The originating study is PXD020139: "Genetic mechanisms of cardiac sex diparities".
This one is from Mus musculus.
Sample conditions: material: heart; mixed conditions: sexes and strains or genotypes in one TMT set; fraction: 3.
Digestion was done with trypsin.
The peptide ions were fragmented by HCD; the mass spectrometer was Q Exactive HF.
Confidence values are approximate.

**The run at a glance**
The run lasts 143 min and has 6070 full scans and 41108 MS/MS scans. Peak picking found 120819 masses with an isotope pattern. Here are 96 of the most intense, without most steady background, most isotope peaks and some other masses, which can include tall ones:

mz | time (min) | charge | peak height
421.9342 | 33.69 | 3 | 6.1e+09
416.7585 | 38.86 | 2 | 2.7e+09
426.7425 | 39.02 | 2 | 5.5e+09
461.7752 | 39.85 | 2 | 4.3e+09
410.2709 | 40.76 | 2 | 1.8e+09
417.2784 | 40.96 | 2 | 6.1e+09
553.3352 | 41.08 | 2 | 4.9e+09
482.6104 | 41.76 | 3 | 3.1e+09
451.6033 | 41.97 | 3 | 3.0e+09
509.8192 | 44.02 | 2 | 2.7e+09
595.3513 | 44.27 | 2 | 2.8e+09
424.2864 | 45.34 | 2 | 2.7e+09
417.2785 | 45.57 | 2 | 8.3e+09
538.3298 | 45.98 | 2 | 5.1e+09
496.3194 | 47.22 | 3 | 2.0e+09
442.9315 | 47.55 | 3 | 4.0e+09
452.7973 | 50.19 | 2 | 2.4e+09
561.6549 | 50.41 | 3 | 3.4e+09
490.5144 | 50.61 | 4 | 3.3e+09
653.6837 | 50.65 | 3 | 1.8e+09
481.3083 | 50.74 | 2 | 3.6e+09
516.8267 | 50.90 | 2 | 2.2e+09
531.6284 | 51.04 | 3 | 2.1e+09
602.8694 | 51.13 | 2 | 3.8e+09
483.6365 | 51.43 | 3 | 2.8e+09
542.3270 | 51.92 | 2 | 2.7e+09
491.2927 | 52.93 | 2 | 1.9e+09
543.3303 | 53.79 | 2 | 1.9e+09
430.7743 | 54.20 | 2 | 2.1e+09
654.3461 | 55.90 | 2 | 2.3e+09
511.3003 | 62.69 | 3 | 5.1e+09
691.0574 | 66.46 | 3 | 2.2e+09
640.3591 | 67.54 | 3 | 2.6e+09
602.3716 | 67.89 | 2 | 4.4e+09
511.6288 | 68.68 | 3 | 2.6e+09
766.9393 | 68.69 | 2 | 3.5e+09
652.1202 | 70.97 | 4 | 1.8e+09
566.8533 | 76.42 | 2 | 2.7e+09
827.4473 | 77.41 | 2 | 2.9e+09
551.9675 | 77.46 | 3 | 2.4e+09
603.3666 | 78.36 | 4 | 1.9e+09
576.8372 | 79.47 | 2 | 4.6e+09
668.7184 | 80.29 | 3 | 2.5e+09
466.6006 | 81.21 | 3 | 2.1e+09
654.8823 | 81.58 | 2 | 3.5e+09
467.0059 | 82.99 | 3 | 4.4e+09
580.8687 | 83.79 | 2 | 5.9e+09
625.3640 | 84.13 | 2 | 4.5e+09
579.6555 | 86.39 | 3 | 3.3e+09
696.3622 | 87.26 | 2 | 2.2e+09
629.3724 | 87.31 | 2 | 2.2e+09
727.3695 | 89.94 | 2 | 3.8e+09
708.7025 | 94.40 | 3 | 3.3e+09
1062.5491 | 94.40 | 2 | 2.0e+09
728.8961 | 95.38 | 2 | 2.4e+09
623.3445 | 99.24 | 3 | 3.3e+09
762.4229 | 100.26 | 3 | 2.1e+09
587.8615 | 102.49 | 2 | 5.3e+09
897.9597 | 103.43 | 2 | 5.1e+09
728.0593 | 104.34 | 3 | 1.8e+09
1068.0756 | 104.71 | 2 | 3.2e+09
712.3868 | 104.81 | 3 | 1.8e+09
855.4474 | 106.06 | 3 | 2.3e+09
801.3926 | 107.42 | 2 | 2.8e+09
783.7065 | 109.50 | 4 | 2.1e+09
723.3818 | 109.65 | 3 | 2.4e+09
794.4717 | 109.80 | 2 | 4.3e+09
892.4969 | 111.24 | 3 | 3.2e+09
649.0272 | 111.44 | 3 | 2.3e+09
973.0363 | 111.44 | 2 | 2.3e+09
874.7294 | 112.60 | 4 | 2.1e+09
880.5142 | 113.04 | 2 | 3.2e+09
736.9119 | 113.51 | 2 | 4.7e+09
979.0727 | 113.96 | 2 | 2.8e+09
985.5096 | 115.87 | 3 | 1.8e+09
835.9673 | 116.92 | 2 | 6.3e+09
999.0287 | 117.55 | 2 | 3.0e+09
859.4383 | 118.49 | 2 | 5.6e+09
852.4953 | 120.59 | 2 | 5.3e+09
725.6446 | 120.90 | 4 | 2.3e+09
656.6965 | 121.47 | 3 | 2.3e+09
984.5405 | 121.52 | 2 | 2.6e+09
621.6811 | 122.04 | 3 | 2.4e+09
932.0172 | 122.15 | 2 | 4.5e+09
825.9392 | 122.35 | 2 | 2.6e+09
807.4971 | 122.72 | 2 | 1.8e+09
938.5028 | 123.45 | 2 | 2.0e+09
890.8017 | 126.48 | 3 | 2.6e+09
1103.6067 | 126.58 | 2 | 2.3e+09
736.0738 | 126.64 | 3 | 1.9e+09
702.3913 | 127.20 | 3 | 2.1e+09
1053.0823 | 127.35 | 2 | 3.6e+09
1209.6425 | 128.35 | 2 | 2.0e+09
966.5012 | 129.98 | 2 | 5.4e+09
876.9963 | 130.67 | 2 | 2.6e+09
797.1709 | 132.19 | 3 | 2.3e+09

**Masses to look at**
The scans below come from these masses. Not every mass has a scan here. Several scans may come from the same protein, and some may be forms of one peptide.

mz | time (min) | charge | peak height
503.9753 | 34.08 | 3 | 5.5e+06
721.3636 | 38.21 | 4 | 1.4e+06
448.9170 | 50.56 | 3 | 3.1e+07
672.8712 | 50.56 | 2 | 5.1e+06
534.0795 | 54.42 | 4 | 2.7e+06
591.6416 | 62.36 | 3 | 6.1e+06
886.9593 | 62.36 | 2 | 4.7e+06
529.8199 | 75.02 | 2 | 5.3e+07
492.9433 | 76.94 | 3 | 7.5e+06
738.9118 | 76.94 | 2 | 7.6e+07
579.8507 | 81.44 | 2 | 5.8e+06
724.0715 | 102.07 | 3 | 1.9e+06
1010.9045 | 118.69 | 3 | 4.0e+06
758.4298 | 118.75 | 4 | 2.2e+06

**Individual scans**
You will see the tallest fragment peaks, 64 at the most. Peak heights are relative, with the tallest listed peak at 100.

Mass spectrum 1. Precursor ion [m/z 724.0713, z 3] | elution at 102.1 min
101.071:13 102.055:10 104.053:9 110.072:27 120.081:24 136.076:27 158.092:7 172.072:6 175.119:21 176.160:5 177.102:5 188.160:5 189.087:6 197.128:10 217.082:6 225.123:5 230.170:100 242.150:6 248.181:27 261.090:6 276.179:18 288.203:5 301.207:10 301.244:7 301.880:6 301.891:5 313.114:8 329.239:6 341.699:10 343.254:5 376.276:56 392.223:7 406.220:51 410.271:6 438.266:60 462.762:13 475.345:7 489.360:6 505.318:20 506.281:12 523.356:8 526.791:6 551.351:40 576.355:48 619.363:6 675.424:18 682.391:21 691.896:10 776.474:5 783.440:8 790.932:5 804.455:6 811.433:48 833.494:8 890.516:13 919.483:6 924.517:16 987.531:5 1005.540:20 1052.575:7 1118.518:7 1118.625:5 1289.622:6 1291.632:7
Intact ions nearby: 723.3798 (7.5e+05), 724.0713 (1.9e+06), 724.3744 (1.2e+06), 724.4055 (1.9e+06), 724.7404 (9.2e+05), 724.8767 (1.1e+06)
ID: [TMT6plex]-AHIMEIQLN[Deamidated]GGTVAEK[TMT6plex] - 0.99
Peak annotations: y1 376.276 | y2 505.318 | y3 576.355 | y4 675.424 | y5 776.474 | y6 833.494 | y7 890.516 | y8 1005.540 | y9 1118.625 | b1 301.207 | b2 438.266 | b3 551.351 | b3++ 276.179 | b4 682.391 | b4++ 341.699 | b5 811.433 | b5++ 406.220 | b6 924.517 | b6++ 462.762 | b7 1052.575 | b7++ 526.791 | y8-H2O 987.531 | a2 410.271 | a3 523.356 | a5 783.440 | int IQ 242.150 | int ME 261.090 | Q immonium 101.071 | E immonium 102.055 | M immonium 104.053 | H immonium 110.072 | cleaved tag 230.170

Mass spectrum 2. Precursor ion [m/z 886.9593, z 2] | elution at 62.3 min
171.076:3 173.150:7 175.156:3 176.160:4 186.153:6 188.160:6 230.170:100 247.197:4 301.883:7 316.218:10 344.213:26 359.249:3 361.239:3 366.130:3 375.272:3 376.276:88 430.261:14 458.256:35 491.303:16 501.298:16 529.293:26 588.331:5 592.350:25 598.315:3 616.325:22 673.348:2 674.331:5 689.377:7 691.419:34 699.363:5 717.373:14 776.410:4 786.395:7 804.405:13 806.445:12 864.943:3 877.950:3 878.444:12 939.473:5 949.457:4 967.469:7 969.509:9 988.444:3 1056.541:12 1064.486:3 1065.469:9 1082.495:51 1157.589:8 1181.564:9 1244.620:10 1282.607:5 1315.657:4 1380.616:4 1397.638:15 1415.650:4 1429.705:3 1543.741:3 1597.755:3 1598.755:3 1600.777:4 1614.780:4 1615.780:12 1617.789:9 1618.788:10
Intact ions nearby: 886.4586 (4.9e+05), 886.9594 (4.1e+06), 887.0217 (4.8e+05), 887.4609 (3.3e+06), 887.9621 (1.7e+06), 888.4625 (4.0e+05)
ID: [TMT6plex]-NNASTSYDVTDK[TMT6plex] - 0.99
Peak annotations: y1 376.276 | y2 491.303 | y3 592.350 | y4 691.419 | y5 806.445 | y6 969.509 | y7 1056.541 | y8 1157.589 | y9 1244.620 | y10 1315.657 | y11 1429.705 | b1 344.213 | b2 458.256 | b3 529.293 | b4 616.325 | b5 717.373 | b6 804.405 | b7 967.469 | b8 1082.495 | b9 1181.564 | b10 1282.607 | b11 1397.638 | y1-NH3 359.249 | b4-H2O 598.315 | b5-H2O 699.363 | b6-H2O 786.395 | b7-H2O 949.457 | b8-H2O 1064.486 | b8-NH3 1065.469 | b11-NH3 1380.616 | a1 316.218 | a2 430.261 | a3 501.298 | a4 588.331 | a5 689.377 | a6 776.410 | a7 939.473 | p-H2O++ 877.950 | p-NH3++ 878.444 | int SYD 366.130 | cleaved tag 230.170

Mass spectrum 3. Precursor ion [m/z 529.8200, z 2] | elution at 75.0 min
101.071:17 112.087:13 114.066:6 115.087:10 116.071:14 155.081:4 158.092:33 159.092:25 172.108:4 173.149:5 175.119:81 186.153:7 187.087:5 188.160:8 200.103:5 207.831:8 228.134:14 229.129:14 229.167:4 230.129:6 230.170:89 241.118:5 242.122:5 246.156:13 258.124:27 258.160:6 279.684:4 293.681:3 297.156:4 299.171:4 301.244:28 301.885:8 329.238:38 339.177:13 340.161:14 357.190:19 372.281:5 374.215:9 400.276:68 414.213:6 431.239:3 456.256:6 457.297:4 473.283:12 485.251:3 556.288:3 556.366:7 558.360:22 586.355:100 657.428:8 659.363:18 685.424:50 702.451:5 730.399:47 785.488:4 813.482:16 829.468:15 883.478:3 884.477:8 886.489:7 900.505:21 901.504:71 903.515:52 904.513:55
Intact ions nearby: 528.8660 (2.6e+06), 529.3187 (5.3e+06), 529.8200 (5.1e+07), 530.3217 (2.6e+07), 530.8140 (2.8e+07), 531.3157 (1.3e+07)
ID: [TMT6plex]-VAWVQAR - 0.99
Peak annotations: y1 175.119 | y2 246.156 | y3 374.215 | y4 473.283 | y5 659.363 | y6 730.399 | b1 329.238 | b2 400.276 | b3 586.355 | b4 685.424 | b5 813.482 | y1-NH3 158.092 | y2-NH3 229.129 | y3-NH3 357.190 | y4-NH3 456.256 | a1 301.244 | a2 372.281 | a3 558.360 | a4 657.428 | a5 785.488 | int QA-CO 172.108 | int QA 200.103 | int VQ 228.134 | int AW-CO 230.129 | int AW 258.124 | int VQA 299.171 | int WVQ 414.213 | int AWVQ 485.251 | Q immonium 101.071 | R-NH3 immonium 112.087 | W immonium 159.092 | cleaved tag 230.170

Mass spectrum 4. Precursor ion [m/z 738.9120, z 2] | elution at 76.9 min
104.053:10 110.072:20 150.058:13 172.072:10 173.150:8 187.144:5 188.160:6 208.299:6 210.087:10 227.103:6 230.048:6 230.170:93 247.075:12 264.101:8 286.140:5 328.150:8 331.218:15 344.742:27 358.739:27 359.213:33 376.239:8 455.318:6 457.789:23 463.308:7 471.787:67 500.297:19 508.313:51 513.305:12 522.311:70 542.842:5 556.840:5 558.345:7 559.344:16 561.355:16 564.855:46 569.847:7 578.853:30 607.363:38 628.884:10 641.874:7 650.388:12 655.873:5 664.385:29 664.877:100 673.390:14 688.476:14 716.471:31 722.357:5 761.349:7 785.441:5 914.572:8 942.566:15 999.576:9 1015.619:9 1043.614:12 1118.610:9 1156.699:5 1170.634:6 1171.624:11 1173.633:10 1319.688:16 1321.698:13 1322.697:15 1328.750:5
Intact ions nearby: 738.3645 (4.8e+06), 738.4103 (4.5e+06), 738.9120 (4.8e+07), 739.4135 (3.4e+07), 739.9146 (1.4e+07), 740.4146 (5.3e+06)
ID: [TMT6plex]-EK[TMT6plex]PETLGNM - 0.99
Peak annotations: y1 150.058 | y2 264.101 | y7 761.349 | y8 1118.610 | b1 359.213 | b2 716.471 | b4 942.566 | b4++ 471.787 | b5 1043.614 | b5++ 522.311 | b6 1156.699 | b6++ 578.853 | b7++ 607.363 | b8++ 664.385 | y2-NH3 247.075 | b5-H2O++ 513.305 | b6-H2O++ 569.847 | b8-NH3++ 655.873 | a1 331.218 | a2 688.476 | a4 914.572 | a5 1015.619 | int PET 328.150 | M immonium 104.053 | cleaved tag 230.170

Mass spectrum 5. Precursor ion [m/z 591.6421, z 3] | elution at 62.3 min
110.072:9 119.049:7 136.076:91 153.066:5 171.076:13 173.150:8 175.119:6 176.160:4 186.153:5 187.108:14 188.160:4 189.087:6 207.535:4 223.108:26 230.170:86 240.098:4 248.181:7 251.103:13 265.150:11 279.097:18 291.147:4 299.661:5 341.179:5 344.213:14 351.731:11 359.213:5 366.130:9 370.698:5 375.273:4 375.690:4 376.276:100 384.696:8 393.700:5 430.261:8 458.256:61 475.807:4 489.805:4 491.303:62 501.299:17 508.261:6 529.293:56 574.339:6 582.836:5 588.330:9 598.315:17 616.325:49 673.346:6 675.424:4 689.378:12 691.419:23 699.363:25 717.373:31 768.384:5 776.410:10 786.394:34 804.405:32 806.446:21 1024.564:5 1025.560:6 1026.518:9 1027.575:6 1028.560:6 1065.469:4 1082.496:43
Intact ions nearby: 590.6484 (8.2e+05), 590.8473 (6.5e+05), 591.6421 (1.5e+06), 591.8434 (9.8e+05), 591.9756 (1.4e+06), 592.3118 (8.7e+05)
The same neutral mass as scan 2, at another charge and at about the same time. The peaks in common include scan 2's b4, b5, b6, b8, y1, y2, y4 and y5.
ID: [TMT6plex]-NNASTSYDVTDK[TMT6plex] - 0.99
Peak annotations: y1 376.276 | y2 491.303 | y4 691.419 | y5 806.446 | b1 344.213 | b2 458.256 | b3 529.293 | b4 616.325 | b5 717.373 | b6 804.405 | b8 1082.496 | y3-H2O 574.339 | b4-H2O 598.315 | b5-H2O 699.363 | b6-H2O 786.394 | b8-NH3 1065.469 | a2 430.261 | a3 501.299 | a4 588.330 | a5 689.378 | a6 776.410 | int ST-H2O 171.076 | int ST 189.087 | int SY-CO 223.108 | int SY 251.103 | int YD 279.097 | int SYD 366.130 | Y immonium 136.076 | cleaved tag 230.170

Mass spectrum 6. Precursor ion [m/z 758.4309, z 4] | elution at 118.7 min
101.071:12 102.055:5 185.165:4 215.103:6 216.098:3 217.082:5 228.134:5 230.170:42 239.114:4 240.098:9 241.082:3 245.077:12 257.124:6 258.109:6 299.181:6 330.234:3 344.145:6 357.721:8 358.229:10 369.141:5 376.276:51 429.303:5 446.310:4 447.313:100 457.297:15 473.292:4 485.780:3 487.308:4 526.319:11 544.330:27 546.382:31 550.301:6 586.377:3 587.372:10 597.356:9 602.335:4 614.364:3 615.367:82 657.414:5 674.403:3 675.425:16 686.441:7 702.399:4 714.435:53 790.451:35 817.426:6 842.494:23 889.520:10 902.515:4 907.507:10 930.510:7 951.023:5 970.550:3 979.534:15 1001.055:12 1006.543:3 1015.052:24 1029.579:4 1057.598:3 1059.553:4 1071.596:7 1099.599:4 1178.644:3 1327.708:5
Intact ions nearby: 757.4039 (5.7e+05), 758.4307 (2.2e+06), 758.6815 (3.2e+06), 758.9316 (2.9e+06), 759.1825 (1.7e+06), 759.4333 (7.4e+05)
ID: [TMT6plex]-GAVSAVQQELDK[TMT6plex]ESGALVDEVAK[TMT6plex] - 0.99
Peak annotations: y1 376.276 | y2 447.313 | y3 546.382 | y4 675.425 | y5 790.451 | y6 889.520 | b2 358.229 | b3 457.297 | b4 544.330 | b5 615.367 | b6 714.435 | b7 842.494 | b8 970.550 | b9 1099.599 | b11 1327.708 | b13++ 907.507 | b14++ 951.023 | b15++ 979.534 | b16++ 1015.052 | b17++ 1071.596 | b19++ 1178.644 | y4-H2O 657.414 | b4-H2O 526.319 | b5-H2O 597.356 | b16-NH3++ 1006.543 | a2 330.234 | a3 429.303 | a5 587.372 | a6 686.441 | int VD 215.103 | int SGA 216.098 | int ES 217.082 | int VQ 228.134 | int QE-H2O 240.098 | int DE 245.077 | int QQ 257.124 | int QE 258.109 | int VDE 344.145 | int DK[TMT6plex] 473.292 | int K[TMT6plex]E 487.308 | int LDK[TMT6plex] 586.377 | int DK[TMT6plex]E 602.335 | Q immonium 101.071 | E immonium 102.055 | cleaved tag 230.170

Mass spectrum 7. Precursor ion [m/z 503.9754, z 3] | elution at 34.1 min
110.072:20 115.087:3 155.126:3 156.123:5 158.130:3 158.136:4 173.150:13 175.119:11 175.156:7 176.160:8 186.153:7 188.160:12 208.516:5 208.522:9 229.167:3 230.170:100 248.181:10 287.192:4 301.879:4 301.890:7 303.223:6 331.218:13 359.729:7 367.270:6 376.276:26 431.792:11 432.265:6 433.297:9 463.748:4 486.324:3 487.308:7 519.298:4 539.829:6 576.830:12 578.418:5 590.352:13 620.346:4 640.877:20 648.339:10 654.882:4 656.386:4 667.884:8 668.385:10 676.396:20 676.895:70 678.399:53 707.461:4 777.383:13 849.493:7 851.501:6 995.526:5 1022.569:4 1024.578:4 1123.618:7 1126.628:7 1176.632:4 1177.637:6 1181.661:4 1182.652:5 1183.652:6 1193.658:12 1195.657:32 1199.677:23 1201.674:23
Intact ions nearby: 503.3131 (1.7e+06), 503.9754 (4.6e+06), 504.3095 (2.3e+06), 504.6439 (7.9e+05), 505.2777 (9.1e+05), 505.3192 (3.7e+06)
ID: [TMT6plex]-TTSEEK[TMT6plex]K[TMT6plex] - 0.99
Peak annotations: y1 376.276 | y2++ 367.270 | y3++ 431.792 | y5++ 539.829 | y6++ 590.352 | b1 331.218 | b2 432.265 | b3 519.298 | b4 648.339 | b5 777.383 | y4-H2O++ 487.308 | a1 303.223 | a4 620.346 | cleaved tag 230.170

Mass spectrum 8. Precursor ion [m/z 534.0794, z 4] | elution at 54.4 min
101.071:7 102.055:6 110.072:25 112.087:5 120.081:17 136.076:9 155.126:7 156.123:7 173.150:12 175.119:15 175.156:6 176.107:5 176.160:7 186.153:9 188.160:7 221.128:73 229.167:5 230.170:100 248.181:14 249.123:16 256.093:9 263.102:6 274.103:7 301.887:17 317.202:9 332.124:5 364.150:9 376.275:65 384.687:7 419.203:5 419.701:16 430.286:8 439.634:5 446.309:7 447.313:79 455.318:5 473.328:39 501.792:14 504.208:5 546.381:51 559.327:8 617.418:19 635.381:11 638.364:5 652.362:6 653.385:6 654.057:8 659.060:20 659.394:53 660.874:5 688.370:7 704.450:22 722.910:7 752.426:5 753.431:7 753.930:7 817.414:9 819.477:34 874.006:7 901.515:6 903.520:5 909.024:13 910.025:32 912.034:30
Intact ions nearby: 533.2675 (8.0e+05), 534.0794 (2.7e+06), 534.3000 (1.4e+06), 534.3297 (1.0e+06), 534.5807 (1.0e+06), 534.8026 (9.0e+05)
ID: [TMT6plex]-SIEEEK[TMT6plex]EK[TMT6plex]PK[TMT6plex] - 0.90
Peak annotations: y1 376.275 | y2 473.328 | y5+++ 439.634 | b1 317.202 | b2 430.286 | b3 559.327 | b4 688.370 | b5 817.414 | b7++ 652.362 | y2-H2O 455.318 | E immonium 102.055 | cleaved tag 230.170

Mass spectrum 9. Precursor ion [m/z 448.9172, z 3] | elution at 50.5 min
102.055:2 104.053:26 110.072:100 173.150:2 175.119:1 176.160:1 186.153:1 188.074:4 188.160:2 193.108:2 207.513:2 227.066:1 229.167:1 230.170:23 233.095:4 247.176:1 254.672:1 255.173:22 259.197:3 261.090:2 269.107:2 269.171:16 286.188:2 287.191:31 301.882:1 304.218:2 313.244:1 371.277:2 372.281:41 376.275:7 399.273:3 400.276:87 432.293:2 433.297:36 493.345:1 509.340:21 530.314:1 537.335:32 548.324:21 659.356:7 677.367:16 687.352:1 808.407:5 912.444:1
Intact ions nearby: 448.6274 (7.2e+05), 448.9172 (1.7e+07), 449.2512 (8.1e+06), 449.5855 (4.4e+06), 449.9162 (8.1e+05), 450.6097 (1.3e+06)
ID: [TMT6plex]-GLHMEDGK[TMT6plex] - 0.99
Peak annotations: y1 376.275 | y2 433.297 | y3 548.324 | y4 677.367 | y5 808.407 | b1 287.191 | b2 400.276 | b3 537.335 | b3++ 269.171 | b6 912.444 | y3-H2O 530.314 | y4-H2O 659.356 | a1 259.197 | a2 372.281 | a3 509.340 | int ME-CO 233.095 | int ME 261.090 | int HM 269.107 | E immonium 102.055 | M immonium 104.053 | H immonium 110.072 | cleaved tag 230.170

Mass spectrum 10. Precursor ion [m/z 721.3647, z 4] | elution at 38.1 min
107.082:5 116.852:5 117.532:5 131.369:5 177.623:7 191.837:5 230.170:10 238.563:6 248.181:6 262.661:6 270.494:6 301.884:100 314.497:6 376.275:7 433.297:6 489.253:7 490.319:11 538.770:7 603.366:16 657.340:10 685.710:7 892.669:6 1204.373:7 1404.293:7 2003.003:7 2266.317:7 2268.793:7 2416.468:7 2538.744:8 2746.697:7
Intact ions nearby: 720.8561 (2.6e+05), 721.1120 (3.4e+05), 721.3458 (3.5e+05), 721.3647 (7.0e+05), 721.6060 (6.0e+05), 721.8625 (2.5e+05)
ID: no reliable match

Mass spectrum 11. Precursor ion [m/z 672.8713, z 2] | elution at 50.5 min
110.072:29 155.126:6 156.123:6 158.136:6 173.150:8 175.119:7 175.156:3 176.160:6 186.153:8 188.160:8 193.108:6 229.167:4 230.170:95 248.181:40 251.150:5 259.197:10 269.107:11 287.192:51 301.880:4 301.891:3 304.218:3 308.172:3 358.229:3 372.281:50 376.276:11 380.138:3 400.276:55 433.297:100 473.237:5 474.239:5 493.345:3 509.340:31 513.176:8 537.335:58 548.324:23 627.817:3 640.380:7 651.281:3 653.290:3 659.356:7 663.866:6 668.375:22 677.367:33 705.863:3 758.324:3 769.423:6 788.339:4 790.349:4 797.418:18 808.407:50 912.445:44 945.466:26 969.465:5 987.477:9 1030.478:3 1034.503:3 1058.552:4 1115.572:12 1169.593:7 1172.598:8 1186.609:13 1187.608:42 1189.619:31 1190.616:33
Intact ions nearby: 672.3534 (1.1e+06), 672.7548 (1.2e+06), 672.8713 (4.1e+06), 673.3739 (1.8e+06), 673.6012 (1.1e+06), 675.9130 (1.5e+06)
Same neutral mass as scan 9, in a different charge state and at about the same time. Shared peaks include that scan's b2, b3, b6, y1, y2, y3, y4 and y5.
ID: [TMT6plex]-GLHMEDGK[TMT6plex] - 0.99
Peak annotations: y1 376.276 | y2 433.297 | y3 548.324 | y4 677.367 | y5 808.407 | y6 945.466 | y6++ 473.237 | y7 1058.552 | b1 287.192 | b2 400.276 | b3 537.335 | b4 668.375 | b5 797.418 | b6 912.445 | b7 969.465 | y4-H2O 659.356 | a1 259.197 | a2 372.281 | a3 509.340 | a4 640.380 | a5 769.423 | p-H2O++ 663.866 | int LH 251.150 | int HM 269.107 | int HMED 513.176 | H immonium 110.072 | cleaved tag 230.170

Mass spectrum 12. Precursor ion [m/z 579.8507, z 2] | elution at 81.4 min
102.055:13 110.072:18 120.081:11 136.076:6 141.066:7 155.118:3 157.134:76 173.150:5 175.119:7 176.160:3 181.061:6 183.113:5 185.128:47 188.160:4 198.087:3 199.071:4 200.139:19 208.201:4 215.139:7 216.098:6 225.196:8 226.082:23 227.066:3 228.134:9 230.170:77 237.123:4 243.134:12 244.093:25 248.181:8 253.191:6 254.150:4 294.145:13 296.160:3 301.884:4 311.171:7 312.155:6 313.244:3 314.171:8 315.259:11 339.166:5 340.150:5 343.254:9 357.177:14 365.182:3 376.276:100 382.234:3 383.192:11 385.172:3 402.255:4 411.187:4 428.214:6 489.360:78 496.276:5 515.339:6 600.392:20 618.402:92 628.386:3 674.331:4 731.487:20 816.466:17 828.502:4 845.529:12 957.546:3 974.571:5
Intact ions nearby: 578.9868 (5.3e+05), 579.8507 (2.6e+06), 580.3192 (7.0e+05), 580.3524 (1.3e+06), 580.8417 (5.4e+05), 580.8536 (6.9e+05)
ID: ALENIELK[TMT6plex] - 0.99
Peak annotations: y1 376.276 | y2 489.360 | y3 618.402 | y4 731.487 | y5 845.529 | y6 974.571 | b2 185.128 | b3 314.171 | b4 428.214 | y3-H2O 600.392 | y5-NH3 828.502 | y6-NH3 957.546 | b3-H2O 296.160 | b4-NH3 411.187 | a2 157.134 | int NI-CO 200.139 | int LE-CO 215.139 | int EN-CO 216.098 | int EN-H2O 226.082 | int NI 228.134 | int LE 243.134 | int EN 244.093 | int LEN-H2O 339.166 | int LEN 357.177 | E immonium 102.055 | cleaved tag 230.170

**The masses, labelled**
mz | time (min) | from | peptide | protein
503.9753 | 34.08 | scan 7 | [TMT6plex]-TTSEEK[TMT6plex]K[TMT6plex] | Metap2 (or a close relative)
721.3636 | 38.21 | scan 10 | unassigned | -
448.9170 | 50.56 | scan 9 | [TMT6plex]-GLHMEDGK[TMT6plex] | Rpl3l
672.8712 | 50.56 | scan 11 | [TMT6plex]-GLHMEDGK[TMT6plex] | Rpl3l
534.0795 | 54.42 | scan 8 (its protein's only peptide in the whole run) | [TMT6plex]-SIEEEK[TMT6plex]EK[TMT6plex]PK[TMT6plex] | Aig1 (rests on one peptide)
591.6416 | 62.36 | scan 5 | [TMT6plex]-NNASTSYDVTDK[TMT6plex] | Rpl3l
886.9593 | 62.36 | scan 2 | [TMT6plex]-NNASTSYDVTDK[TMT6plex] | Rpl3l
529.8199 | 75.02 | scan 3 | [TMT6plex]-VAWVQAR | Rpl3l
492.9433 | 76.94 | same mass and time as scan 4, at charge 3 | [TMT6plex]-EK[TMT6plex]PETLGNM | Rpl3l
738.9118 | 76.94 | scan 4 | [TMT6plex]-EK[TMT6plex]PETLGNM | Rpl3l
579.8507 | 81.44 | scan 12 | ALENIELK[TMT6plex] | Rpl3l
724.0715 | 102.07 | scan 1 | [TMT6plex]-AHIMEIQLN[Deamidated]GGTVAEK[TMT6plex] | Rpl3l
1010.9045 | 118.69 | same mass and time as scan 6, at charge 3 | [TMT6plex]-GAVSAVQQELDK[TMT6plex]ESGALVDEVAK[TMT6plex] | Metap2
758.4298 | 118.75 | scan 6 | [TMT6plex]-GAVSAVQQELDK[TMT6plex]ESGALVDEVAK[TMT6plex] | Metap2

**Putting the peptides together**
- Scans 1, 2, 3, 4, 5, 9, 11 and 12: 6 peptides of Large ribosomal subunit protein uL3-like (Rpl3l, E9PWZ3). These scans cover residues 178-200, 290-297, 301-312, 359-366 and 399-407 of its 407 residues.
- Scans 6 and 7: 2 peptides of Methionine aminopeptidase 2 (Metap2, O08663). These scans cover residues 47-69 and 150-156 of its 478 residues. 1 of the peptides could also come from a close relative.